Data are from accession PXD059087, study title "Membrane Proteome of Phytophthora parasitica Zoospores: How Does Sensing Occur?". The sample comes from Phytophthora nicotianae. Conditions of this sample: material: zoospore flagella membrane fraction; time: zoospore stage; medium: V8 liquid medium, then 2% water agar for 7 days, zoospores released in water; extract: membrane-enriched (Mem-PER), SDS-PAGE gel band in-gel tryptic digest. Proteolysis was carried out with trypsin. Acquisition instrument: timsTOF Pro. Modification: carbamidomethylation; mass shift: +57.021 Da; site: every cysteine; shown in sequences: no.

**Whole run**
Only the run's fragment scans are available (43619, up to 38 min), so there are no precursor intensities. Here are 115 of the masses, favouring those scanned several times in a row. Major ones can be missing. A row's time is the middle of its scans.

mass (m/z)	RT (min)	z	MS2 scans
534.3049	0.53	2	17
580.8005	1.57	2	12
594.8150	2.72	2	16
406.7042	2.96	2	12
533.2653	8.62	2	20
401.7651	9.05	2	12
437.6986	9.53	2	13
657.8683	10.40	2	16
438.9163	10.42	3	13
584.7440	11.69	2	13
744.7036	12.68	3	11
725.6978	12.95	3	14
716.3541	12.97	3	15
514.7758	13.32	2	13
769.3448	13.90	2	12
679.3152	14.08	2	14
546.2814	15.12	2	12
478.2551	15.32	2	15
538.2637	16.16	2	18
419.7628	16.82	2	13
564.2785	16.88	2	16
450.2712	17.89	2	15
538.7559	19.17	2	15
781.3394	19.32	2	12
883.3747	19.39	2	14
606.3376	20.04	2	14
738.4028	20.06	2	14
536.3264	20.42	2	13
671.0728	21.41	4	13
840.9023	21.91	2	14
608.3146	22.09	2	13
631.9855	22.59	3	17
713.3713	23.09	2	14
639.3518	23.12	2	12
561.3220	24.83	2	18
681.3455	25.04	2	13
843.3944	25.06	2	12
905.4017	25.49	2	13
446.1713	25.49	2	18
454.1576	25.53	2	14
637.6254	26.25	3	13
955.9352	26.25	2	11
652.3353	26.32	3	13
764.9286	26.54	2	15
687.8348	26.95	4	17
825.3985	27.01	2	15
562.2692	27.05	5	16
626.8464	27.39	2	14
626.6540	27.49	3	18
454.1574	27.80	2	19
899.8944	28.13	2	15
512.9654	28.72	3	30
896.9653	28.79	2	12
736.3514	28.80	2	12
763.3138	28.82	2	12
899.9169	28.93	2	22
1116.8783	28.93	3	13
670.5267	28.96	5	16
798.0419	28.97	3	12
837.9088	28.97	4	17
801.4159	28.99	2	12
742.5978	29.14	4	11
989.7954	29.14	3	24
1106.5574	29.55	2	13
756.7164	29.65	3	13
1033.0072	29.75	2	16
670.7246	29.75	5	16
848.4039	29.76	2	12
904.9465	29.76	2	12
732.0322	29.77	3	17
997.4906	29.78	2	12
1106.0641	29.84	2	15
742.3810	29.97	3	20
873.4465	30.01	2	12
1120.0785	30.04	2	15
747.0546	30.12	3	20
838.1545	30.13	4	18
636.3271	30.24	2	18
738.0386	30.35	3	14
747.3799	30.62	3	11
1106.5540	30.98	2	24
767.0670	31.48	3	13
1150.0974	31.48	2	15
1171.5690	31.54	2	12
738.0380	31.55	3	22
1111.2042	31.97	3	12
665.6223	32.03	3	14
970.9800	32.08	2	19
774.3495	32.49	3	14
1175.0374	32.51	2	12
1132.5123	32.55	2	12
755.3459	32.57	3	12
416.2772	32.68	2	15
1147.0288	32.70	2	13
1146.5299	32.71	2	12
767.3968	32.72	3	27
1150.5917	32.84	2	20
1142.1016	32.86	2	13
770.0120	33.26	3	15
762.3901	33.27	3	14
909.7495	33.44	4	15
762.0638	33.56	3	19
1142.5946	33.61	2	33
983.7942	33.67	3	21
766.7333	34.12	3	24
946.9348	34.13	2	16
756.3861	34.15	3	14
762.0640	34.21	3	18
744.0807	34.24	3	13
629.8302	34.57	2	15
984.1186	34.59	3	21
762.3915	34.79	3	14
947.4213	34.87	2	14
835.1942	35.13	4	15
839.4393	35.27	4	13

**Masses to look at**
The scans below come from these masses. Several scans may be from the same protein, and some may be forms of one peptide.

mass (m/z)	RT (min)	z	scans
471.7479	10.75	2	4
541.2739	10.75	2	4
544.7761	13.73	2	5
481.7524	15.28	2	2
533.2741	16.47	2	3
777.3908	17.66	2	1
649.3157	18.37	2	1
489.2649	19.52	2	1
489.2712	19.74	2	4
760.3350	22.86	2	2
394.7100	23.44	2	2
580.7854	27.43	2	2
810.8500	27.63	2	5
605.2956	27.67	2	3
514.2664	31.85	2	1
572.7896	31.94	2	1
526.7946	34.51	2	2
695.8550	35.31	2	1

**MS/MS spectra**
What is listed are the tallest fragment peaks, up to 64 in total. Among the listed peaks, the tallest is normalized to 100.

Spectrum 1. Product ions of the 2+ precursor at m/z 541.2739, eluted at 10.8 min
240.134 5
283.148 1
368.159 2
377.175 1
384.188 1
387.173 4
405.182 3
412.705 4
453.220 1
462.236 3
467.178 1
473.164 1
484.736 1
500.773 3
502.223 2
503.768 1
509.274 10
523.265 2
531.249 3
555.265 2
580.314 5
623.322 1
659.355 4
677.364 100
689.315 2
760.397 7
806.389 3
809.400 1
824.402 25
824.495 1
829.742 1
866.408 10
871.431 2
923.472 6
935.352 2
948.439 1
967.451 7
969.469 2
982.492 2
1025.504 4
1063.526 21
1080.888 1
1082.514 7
Putative peptide: GTVM[Oxidation]PAGGTFK
Match confidence: almost certain
Could also be: n/a
From: C2 domain-containing protein (L917_01601, W2LYU8)
Peak identities: 677.364 is y7, 824.402 is y8, 509.274 is y5, 760.397 is y8-CH4SO, 923.472 is y9, 240.134 is b3-H2O, 580.314 is y6, 412.705 is y8(2+), 387.173 is b4-H2O, 659.355 is y7-H2O, 806.389 is y8-H2O, 405.182 is b4, 462.236 is y9(2+), 871.431 is b10-CH4SO, 555.265 is b6-H2O, 384.188 is internal-PAGGT, 623.322 is b8-CH4SO

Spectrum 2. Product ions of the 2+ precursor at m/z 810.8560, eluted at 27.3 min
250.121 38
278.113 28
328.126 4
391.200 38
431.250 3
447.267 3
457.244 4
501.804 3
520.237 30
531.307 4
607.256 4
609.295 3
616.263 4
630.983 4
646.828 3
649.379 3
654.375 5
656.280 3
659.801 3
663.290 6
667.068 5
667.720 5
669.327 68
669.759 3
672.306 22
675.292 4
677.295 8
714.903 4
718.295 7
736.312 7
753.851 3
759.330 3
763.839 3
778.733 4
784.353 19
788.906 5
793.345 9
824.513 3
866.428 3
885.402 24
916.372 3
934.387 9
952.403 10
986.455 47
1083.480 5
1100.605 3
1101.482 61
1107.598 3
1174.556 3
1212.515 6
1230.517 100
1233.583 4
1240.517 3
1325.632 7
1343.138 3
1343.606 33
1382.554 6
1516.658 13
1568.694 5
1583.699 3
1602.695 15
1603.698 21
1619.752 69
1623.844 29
Putative peptide: NYIEDTTDPDFYK
Match confidence: almost certain
Could also be: n/a
From: C2 domain-containing protein (L917_01601, W2LYU8)
Peak identities: 1230.517 is y10, 669.327 is y5, 1101.482 is y9, 986.455 is y8, 391.200 is b3, 250.121 is a2, 1343.606 is y11, 520.237 is b4, 278.113 is b2, 885.402 is y7, 672.306 is y11(2+), 784.353 is y6, 952.403 is b8, 934.387 is b8-H2O, 718.295 is b6-H2O, 736.312 is b6, 1212.515 is y10-H2O, 663.290 is y11-H2O(2+), 1083.480 is y9-H2O, 457.244 is y3, 607.256 is y10-NH3(2+)

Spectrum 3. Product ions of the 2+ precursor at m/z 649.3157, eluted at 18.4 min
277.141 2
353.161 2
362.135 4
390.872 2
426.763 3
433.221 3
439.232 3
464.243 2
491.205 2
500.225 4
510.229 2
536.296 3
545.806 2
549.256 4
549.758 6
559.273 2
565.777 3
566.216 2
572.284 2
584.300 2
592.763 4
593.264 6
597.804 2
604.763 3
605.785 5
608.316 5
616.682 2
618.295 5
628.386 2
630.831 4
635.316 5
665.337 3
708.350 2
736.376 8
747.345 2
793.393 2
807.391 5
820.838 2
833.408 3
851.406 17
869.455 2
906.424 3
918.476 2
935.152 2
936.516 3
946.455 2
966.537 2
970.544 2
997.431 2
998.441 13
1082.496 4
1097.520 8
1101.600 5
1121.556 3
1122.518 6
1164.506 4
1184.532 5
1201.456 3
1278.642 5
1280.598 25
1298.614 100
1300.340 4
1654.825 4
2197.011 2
Putative peptide: LSVM[Oxidation]DANTFQR
Match confidence: almost certain
Could also be: n/a
From: C2 domain-containing protein (L917_01601, W2LYU8)
Peak identities: 851.406 is y7, 998.441 is y8, 1097.520 is y9, 736.376 is y6, 593.264 is y10(2+) M+1, 1184.532 is y10, 592.763 is y10(2+), 549.256 is y9(2+), 665.337 is y5, 433.221 is y3-NH3, 747.345 is b7, 491.205 is y8-NH3(2+)

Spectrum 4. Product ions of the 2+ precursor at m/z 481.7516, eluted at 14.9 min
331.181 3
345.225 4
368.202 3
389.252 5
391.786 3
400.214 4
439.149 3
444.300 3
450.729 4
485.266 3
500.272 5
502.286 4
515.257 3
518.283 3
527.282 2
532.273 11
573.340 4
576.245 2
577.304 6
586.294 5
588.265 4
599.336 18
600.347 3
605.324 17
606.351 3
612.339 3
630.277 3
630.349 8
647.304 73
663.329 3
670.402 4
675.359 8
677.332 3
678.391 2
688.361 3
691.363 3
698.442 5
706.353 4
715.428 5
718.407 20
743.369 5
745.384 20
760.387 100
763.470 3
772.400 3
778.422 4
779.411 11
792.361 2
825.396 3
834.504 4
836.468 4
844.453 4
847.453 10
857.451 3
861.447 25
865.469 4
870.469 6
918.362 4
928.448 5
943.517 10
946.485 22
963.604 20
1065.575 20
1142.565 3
Putative peptide: TTIDLEDR
Match confidence: more likely than not
Could also be: n/a
From: C2 domain-containing protein (L917_01601, W2LYU8), if the peptide is right
Peak identities: 760.387 is y6, 647.304 is y5, 861.447 is y7, 532.273 is y4, 743.369 is y6-NH3, 630.277 is y5-NH3

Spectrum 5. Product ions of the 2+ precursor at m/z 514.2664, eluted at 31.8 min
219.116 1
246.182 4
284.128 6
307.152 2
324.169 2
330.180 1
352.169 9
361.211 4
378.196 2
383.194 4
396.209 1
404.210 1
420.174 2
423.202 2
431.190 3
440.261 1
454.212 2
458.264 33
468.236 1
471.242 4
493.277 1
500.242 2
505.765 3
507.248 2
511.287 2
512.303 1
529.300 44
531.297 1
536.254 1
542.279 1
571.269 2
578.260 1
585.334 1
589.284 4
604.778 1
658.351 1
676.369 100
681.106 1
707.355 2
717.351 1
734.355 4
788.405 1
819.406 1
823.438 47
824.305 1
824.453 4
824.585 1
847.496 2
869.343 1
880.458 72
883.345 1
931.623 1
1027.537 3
Putative peptide: FGFFAPDVK
Match confidence: almost certain
Could also be: n/a
From: C2 domain-containing protein (L917_01601, W2LYU8)
Peak identities: 676.369 is y6, 880.458 is y8, 823.438 is y7, 529.300 is y5, 458.264 is y4, 352.169 is b3, 383.194 is internal-APDV, 361.211 is y3, 246.182 is y2, 511.287 is y5-H2O, 324.169 is a3, 423.202 is internal-GFFA

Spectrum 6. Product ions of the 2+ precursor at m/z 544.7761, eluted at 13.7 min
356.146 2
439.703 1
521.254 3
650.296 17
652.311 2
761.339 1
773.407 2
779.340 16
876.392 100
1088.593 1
Putative peptide: LVPEESMAGR
Match confidence: highly likely
Could also be: n/a
From: C2 domain-containing protein (L917_01601, W2LYU8)
Peak identities: 876.392 is y8, 650.296 is y6, 779.340 is y7, 521.254 is y5, 356.146 is internal-PEE, 761.339 is y7-H2O

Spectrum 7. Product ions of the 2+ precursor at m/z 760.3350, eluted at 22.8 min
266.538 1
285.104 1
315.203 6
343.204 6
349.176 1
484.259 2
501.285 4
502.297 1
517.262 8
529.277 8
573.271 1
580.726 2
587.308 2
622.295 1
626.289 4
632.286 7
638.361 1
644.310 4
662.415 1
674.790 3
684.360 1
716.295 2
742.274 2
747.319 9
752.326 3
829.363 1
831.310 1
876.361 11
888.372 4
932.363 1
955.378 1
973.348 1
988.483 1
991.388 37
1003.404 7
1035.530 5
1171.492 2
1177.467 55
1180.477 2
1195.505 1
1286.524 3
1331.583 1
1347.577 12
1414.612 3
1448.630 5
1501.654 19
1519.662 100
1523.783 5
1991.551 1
Putative peptide: ATGLWDEDDPADSK
Match confidence: almost certain
Could also be: n/a
From: C2 domain-containing protein (L917_01601, W2LYU8)
Peak identities: 1519.662 is precursor, 1177.467 is y10, 991.388 is y9, 1347.577 is y12, 876.361 is y8, 747.319 is y7, 517.262 is y5, 529.277 is b5, 632.286 is y6, 1003.404 is b9, 315.203 is a4, 343.204 is b4, 1448.630 is y13, 888.372 is b8, 644.310 is b6, 626.289 is b6-H2O, 501.285 is a5, 1286.524 is b12, 1171.492 is b11, 716.295 is y13-NH3(2+), 580.726 is y10-NH3(2+), 349.176 is y3

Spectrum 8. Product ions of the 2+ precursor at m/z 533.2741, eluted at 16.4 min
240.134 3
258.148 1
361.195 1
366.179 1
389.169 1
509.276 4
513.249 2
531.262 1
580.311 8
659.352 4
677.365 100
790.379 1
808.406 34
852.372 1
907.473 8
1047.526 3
Compared with scan 1, the neutral mass is about 16.00 Da lighter. Recurring here: scan 1's y5, y6 and y7. Shifted by that mass: that scan's y8 to 808.406, y9 to 907.473.
Putative peptide: GTVMPAGGTFK
Match confidence: almost certain
Could also be: n/a
From: C2 domain-containing protein (L917_01601, W2LYU8)
Peak identities: 677.365 is y7, 808.406 is y8, 907.473 is y9, 580.311 is y6, 509.276 is y5, 659.352 is y7-H2O, 240.134 is b3-H2O, 531.262 is internal-PAGGTF, 258.148 is b3

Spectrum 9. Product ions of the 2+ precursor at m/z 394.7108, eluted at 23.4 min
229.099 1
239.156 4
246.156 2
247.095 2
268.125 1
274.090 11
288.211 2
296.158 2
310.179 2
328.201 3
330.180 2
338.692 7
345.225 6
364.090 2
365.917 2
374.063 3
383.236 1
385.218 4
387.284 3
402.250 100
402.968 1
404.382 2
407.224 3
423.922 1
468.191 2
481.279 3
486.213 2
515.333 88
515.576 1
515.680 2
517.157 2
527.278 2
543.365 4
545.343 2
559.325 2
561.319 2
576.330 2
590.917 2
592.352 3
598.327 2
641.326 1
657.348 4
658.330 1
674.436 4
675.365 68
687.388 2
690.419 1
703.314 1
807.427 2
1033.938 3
Putative peptide: [Acetyl]-ACLGGIR
Match confidence: almost certain
Could also be: n/a
From: C2 domain-containing protein (L917_01601, W2LYU8)
Peak identities: 402.250 is y4, 515.333 is y5, 675.365 is y6, 274.090 is b2, 345.225 is y3, 385.218 is y4-NH3, 328.201 is y3-NH3, 658.330 is y6-NH3

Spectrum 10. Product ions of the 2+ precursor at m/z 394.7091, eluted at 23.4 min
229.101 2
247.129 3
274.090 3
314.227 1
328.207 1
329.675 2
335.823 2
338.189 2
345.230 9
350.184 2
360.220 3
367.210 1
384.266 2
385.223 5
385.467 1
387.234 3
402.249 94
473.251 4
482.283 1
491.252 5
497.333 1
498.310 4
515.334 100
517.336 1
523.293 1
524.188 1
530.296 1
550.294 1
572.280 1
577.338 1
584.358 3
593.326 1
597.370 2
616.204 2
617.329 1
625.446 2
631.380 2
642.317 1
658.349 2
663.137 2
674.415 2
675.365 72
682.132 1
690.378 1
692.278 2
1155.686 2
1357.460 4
The same precursor as scan 9 and at about the same time. Recurring here: that scan's b2, y3, y4, y5 and y6.
Putative peptide: [Acetyl]-ACLGGIR
Match confidence: almost certain
Could also be: n/a
From: C2 domain-containing protein (L917_01601, W2LYU8)
Peak identities: 515.334 is y5, 402.249 is y4, 675.365 is y6, 345.230 is y3, 385.223 is y4-NH3, 498.310 is y5-NH3, 274.090 is b2, 658.349 is y6-NH3, 329.675 is y6-NH3(2+), 338.189 is y6(2+), 328.207 is y3-NH3

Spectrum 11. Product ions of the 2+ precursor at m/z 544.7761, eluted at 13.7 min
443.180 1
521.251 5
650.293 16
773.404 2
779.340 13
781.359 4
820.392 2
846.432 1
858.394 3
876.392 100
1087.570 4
Same precursor as scan 6 and at about the same time. Recurring here: that scan's y5, y6, y7 and y8.
Putative peptide: LVPEESMAGR
Match confidence: highly likely
Could also be: n/a
From: C2 domain-containing protein (L917_01601, W2LYU8)
Peak identities: 876.392 is y8, 650.293 is y6, 779.340 is y7, 521.251 is y5, 858.394 is y8-H2O, 443.180 is internal-PEES

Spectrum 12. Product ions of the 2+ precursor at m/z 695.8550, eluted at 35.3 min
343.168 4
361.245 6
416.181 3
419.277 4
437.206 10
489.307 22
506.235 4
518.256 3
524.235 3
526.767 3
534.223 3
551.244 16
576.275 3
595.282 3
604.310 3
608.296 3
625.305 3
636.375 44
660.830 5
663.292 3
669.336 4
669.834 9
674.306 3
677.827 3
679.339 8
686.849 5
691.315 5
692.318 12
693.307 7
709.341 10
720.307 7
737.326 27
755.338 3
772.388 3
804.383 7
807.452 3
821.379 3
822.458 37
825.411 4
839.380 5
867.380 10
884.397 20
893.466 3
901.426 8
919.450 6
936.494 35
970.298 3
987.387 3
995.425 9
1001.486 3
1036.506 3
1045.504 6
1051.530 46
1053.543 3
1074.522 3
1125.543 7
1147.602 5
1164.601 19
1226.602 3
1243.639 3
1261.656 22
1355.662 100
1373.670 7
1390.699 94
Putative peptide: EPLDNWFQLTK
Match confidence: almost certain
Could also be: n/a
From: C2 domain-containing protein (L917_01601, W2LYU8)
Peak identities: 1390.699 is precursor, 1051.530 is y8, 636.375 is y5, 822.458 is y6, 936.494 is y7, 737.326 is b6-H2O, 1261.656 is y10, 489.307 is y4, 884.397 is b7-H2O, 1164.601 is y9, 551.244 is b5-H2O, 437.206 is b4-H2O, 1125.543 is b9-H2O, 361.245 is y3, 919.450 is y7-NH3, 686.849 is precursor-H2O(2+), 755.338 is b6, 1243.639 is y10-H2O, 1226.602 is b10-H2O

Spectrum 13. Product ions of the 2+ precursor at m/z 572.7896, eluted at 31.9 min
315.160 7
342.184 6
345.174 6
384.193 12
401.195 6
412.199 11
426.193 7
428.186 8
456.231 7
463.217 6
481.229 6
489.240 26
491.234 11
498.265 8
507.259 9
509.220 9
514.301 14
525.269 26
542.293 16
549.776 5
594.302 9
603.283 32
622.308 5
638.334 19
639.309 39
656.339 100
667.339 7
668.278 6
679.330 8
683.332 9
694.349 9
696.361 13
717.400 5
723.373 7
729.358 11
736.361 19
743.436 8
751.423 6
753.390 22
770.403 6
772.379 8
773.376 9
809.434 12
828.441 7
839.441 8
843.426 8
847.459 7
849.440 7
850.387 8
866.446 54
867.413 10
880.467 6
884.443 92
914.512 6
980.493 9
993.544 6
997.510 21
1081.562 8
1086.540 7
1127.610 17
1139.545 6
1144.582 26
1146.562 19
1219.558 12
Putative peptide: GTGVNINPMLE
Match confidence: almost certain
Could also be: n/a
From: C2 domain-containing protein (L917_01601, W2LYU8)
Peak identities: 656.339 is b7, 884.443 is b9, 639.309 is b7-NH3, 603.283 is y5, 525.269 is b6-NH3, 489.240 is y4, 753.390 is b8, 997.510 is b10, 638.334 is b7-H2O, 736.361 is b8-NH3, 542.293 is b6, 514.301 is a6, 867.413 is b9-NH3, 980.493 is b10-NH3, 456.231 is internal-INPM, 342.184 is internal-PML

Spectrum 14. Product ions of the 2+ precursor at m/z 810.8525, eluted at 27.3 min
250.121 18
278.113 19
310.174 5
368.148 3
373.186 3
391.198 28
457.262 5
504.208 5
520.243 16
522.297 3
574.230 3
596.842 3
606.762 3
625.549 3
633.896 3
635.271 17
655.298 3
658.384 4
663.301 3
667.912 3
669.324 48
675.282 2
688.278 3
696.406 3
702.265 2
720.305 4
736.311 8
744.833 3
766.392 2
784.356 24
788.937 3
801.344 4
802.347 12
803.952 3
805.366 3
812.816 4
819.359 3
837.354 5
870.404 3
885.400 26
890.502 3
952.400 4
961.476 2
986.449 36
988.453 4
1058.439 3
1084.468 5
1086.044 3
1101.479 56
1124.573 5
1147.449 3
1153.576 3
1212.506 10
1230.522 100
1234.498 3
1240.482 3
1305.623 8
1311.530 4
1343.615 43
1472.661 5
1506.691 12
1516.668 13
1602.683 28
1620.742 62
Same precursor as scan 2 and at about the same time. Recurring here: that scan's b8, y5, y6, y7, y8, y9, y10 and y11.
Putative peptide: NYIEDTTDPDFYK
Match confidence: highly likely
Could also be: n/a
From: C2 domain-containing protein (L917_01601, W2LYU8)
Peak identities: 1230.522 is y10, 1101.479 is y9, 669.324 is y5, 1343.615 is y11, 986.449 is y8, 391.198 is b3, 885.400 is y7, 784.356 is y6, 278.113 is b2, 250.121 is a2, 635.271 is b5, 520.243 is b4, 1506.691 is y12, 802.347 is precursor-NH3(2+), 1212.506 is y10-H2O, 736.311 is b6, 310.174 is y2, 837.354 is b7, 1084.468 is y9-NH3, 952.400 is b8, 1311.530 is b11, 819.359 is b7-H2O, 1147.449 is b10-NH3, 744.833 is y12-H2O(2+), 373.186 is b3-H2O, 663.301 is y11-H2O(2+), 606.762 is y10-H2O(2+)

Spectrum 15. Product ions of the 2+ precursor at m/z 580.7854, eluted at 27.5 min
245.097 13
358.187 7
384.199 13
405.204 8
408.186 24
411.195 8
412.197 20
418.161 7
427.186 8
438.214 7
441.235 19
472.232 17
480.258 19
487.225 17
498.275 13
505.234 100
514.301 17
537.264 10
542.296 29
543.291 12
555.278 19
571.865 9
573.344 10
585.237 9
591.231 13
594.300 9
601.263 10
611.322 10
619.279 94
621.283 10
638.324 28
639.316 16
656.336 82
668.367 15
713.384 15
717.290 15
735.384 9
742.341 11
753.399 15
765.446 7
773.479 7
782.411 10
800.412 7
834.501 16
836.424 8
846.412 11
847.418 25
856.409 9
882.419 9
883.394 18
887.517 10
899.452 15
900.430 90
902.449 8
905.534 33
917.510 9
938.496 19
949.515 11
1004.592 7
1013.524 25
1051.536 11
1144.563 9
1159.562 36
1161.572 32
Against scan 13, this peptide measures about 15.99 Da heavier. The peaks in common include that scan's b6, b7 and b8. Moved by the same mass: scan 13's b9 to 900.430, b10 to 1013.524, y4 to 505.234, y5 to 619.279.
Putative peptide: GTGVNINPM[Oxidation]LE
Match confidence: almost certain
Could also be: n/a
From: C2 domain-containing protein (L917_01601, W2LYU8)
Peak identities: 505.234 is y4, 619.279 is y5, 900.430 is b9, 656.336 is b7, 542.296 is b6, 638.324 is b7-H2O, 1013.524 is b10, 408.186 is y3, 441.235 is y4-CH4SO, 555.278 is y5-CH4SO, 938.496 is y9-CH4SO, 883.394 is b9-NH3, 487.225 is y4-H2O, 514.301 is a6, 639.316 is b7-NH3, 753.399 is b8, 668.367 is y6-CH4SO, 245.097 is internal-PM[Oxidation], 949.515 is b10-CH4SO, 846.412 is y7, 782.411 is y7-CH4SO, 601.263 is y5-H2O, 735.384 is b8-H2O, 882.419 is b9-H2O, 411.195 is b5-H2O

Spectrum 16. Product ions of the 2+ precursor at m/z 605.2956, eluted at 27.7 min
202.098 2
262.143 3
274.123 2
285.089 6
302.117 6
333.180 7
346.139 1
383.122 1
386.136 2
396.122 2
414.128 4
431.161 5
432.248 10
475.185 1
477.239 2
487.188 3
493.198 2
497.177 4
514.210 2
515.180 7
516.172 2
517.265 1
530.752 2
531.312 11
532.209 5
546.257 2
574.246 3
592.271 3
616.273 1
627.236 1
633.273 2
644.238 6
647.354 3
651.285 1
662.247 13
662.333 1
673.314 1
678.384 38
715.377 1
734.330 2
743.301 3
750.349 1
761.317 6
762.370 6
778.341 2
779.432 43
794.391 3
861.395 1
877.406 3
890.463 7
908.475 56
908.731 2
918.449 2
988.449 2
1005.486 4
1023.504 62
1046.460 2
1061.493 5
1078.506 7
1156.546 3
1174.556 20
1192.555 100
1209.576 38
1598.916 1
Putative peptide: WDETFVVADK
Match confidence: almost certain
Could also be: n/a
From: C2 domain-containing protein (L917_01601, W2LYU8)
Peak identities: 1023.504 is y9, 908.475 is y8, 779.432 is y7, 678.384 is y6, 1209.576 is precursor, 531.312 is y5, 432.248 is y4, 890.463 is y8-H2O, 333.180 is y3, 302.117 is b2, 431.161 is b3, 532.209 is b4, 1005.486 is y9-H2O, 262.143 is y2, 877.406 is b7, 778.341 is b6, 274.123 is a2, 493.198 is internal-DETF, 477.239 is internal-ETFV, 750.349 is a6

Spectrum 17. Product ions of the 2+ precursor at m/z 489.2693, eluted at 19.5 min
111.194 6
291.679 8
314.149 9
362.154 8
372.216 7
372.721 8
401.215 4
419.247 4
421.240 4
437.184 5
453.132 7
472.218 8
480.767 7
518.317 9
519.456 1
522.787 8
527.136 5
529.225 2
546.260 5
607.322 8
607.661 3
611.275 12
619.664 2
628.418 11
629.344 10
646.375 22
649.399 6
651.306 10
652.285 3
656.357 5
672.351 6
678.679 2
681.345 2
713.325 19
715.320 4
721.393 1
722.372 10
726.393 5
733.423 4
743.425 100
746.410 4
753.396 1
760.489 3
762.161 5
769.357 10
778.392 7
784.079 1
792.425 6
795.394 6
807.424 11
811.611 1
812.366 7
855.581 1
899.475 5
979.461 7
Putative peptide: YAPQVMLR
Match confidence: highly likely
Could also be: n/a
From: C2 domain-containing protein (L917_01601, W2LYU8)
Peak identities: 743.425 is y6, 646.375 is y5, 629.344 is y5-NH3, 518.317 is y4, 314.149 is b3-H2O, 372.216 is y6(2+), 726.393 is y6-NH3, 419.247 is y3

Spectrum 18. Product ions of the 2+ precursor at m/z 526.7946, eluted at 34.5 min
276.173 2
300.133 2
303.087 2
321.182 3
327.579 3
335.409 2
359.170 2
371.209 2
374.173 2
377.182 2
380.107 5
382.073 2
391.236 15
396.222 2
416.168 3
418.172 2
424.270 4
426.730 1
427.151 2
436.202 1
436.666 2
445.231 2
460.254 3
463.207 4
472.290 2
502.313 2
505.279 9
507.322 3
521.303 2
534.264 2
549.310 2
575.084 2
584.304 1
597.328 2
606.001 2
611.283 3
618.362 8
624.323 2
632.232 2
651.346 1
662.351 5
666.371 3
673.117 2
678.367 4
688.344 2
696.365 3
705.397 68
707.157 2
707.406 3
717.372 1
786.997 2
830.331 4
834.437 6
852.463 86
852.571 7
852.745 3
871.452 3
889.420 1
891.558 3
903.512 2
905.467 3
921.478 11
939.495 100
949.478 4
Putative peptide: LSFSLNPFK
Match confidence: almost certain
Could also be: n/a
From: C2 domain-containing protein (L917_01601, W2LYU8)
Peak identities: 939.495 is y8, 852.463 is y7, 705.397 is y6, 391.236 is y3, 921.478 is y8-H2O, 505.279 is y4, 618.362 is y5, 662.351 is b6, 359.170 is internal-NPF, 276.173 is y2-H2O, 426.730 is y7(2+)

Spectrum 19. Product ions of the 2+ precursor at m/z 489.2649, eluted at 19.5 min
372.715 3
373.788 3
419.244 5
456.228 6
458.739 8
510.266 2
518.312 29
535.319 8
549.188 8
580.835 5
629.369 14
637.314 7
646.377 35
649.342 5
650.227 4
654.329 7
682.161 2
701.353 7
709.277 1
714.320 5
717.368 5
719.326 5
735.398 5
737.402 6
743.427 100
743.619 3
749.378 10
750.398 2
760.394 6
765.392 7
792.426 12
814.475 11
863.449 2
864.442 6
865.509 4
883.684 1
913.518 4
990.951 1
The same precursor as scan 17 and at about the same time. The peaks in common include scan 17's y3, y4, y5 and y6.
Putative peptide: YAPQVMLR
Match confidence: almost certain
Could also be: n/a
From: C2 domain-containing protein (L917_01601, W2LYU8)
Peak identities: 743.427 is y6, 646.377 is y5, 518.312 is y4, 814.475 is y7, 456.228 is internal-PQVM, 419.244 is y3

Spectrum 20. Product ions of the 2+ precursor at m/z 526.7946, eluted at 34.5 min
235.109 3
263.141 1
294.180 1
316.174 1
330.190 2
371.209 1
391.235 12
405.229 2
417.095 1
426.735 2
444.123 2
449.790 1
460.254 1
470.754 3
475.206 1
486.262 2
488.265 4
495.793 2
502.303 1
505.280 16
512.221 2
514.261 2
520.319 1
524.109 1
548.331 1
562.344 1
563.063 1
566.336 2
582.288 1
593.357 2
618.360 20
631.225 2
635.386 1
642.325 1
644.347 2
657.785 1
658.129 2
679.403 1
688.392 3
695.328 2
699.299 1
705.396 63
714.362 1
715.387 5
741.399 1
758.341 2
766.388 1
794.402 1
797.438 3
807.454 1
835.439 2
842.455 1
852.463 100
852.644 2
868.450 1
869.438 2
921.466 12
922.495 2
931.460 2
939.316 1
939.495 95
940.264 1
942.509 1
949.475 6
Same precursor as scan 18 and at about the same time. Shared peaks include that scan's y3, y4, y5, y6, y7, y7(2+) and y8.
Putative peptide: LSFSLNPFK
Match confidence: almost certain
Could also be: n/a
From: C2 domain-containing protein (L917_01601, W2LYU8)
Peak identities: 852.463 is y7, 939.495 is y8, 705.396 is y6, 618.360 is y5, 505.280 is y4, 391.235 is y3, 235.109 is internal-SF, 426.735 is y7(2+), 644.347 is b6-H2O, 835.439 is y7-NH3, 741.399 is b7-H2O, 294.180 is y2

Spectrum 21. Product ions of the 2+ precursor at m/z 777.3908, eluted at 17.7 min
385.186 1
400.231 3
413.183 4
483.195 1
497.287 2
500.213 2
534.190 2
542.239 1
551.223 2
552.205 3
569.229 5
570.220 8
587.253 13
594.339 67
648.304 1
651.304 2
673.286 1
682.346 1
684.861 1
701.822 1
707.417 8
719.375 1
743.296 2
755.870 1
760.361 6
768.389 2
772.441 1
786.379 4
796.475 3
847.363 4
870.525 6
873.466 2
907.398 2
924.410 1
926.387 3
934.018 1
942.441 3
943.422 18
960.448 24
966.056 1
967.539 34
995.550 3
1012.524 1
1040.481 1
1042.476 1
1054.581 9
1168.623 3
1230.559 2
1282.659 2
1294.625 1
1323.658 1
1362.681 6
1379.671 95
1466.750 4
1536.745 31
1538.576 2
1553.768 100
Putative peptide: SSPNNSPYLPPPAGR
Match confidence: almost certain
Could also be: n/a
From: C2 domain-containing protein (L917_01601, W2LYU8)
Peak identities: 1379.671 is b14, 594.339 is y6, 967.539 is y9, 960.448 is b9, 943.422 is b9-NH3, 587.253 is b6, 1054.581 is y10, 707.417 is y7, 570.220 is b6-NH3, 1362.681 is y13-NH3, 569.229 is b6-H2O, 847.363 is b8, 1466.750 is y14, 413.183 is internal-SPNN, 942.441 is b9-H2O, 1168.623 is y11, 400.231 is y4, 768.389 is precursor-H2O(2+), 500.213 is b5, 497.287 is y5, 1282.659 is y12, 1040.481 is b10-NH3

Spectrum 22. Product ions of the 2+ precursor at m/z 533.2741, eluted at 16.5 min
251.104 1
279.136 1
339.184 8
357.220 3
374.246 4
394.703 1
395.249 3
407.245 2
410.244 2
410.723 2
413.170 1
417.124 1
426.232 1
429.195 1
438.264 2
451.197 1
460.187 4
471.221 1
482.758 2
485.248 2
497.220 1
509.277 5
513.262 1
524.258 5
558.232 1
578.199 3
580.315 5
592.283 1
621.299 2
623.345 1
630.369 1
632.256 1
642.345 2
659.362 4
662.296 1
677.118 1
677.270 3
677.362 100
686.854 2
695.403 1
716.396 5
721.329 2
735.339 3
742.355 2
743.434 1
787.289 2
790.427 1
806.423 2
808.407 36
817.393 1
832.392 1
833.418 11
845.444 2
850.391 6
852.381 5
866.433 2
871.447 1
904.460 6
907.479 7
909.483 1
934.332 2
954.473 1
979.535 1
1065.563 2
Same precursor as scan 8 and at about the same time. The peaks in common include that scan's y5, y6, y7, y8 and y9.
Putative peptide: GTVMPAGGTFK
Match confidence: almost certain
Could also be: n/a
From: C2 domain-containing protein (L917_01601, W2LYU8)
Peak identities: 677.362 is y7, 808.407 is y8, 339.184 is y7(2+), 907.479 is y9, 580.315 is y6, 509.277 is y5, 659.362 is y7-H2O

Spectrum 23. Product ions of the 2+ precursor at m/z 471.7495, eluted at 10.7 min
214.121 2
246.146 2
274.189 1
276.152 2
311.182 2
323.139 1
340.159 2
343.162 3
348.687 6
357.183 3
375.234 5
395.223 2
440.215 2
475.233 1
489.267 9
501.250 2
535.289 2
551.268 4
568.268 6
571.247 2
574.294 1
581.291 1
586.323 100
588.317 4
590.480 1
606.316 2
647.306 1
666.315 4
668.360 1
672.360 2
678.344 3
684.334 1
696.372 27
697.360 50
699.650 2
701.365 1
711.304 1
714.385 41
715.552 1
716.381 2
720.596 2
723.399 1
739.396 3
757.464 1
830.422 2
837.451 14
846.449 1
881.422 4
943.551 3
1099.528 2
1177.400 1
Putative peptide: DLQPNVEK
Match confidence: almost certain
Could also be: n/a
From: C2 domain-containing protein (L917_01601, W2LYU8)
Peak identities: 586.323 is y5, 697.360 is y6-NH3, 714.385 is y6, 696.372 is y6-H2O, 489.267 is y4, 568.268 is b5, 348.687 is y6-H2O(2+), 343.162 is internal-NVE, 357.183 is b3, 214.121 is internal-NV, 276.152 is y2, 440.215 is internal-PNVE

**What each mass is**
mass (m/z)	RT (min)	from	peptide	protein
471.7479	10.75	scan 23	DLQPNVEK	C2 domain-containing protein (W2LYU8)
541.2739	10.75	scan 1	GTVM[Oxidation]PAGGTFK	C2 domain-containing protein (W2LYU8)
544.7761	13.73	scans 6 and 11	LVPEESMAGR	C2 domain-containing protein (W2LYU8)
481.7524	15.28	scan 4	TTIDLEDR (uncertain)	C2 domain-containing protein (W2LYU8), if the peptide is right
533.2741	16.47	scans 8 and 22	GTVMPAGGTFK	C2 domain-containing protein (W2LYU8)
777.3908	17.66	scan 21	SSPNNSPYLPPPAGR	C2 domain-containing protein (W2LYU8)
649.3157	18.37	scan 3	LSVM[Oxidation]DANTFQR	C2 domain-containing protein (W2LYU8)
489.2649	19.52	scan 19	YAPQVMLR	C2 domain-containing protein (W2LYU8)
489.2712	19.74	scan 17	YAPQVMLR	C2 domain-containing protein (W2LYU8)
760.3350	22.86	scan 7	ATGLWDEDDPADSK	C2 domain-containing protein (W2LYU8)
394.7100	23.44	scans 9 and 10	[Acetyl]-ACLGGIR	C2 domain-containing protein (W2LYU8)
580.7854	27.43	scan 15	GTGVNINPM[Oxidation]LE	C2 domain-containing protein (W2LYU8)
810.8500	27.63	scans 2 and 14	NYIEDTTDPDFYK	C2 domain-containing protein (W2LYU8)
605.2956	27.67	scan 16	WDETFVVADK	C2 domain-containing protein (W2LYU8)
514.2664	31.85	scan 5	FGFFAPDVK	C2 domain-containing protein (W2LYU8)
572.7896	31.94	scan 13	GTGVNINPMLE	C2 domain-containing protein (W2LYU8)
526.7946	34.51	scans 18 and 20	LSFSLNPFK	C2 domain-containing protein (W2LYU8)
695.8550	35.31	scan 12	EPLDNWFQLTK	C2 domain-containing protein (W2LYU8)

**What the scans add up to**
- Scans 1, 2, 3, 5, 6, 7, 8, 9, 10, 11, 12, 13, 14, 15, 16, 17, 18, 19, 20, 21, 22 and 23: 14 peptides of C2 domain-containing protein (L917_01601, W2LYU8). These scans cover residues 2-8, 39-49, 61-70, 111-121, 140-160, 224-232, 259-266, 443-453, 959-966, 1382-1394, 1643-1656 and 1698-1721 of its 1764 residues. Scan 4 may belong here too.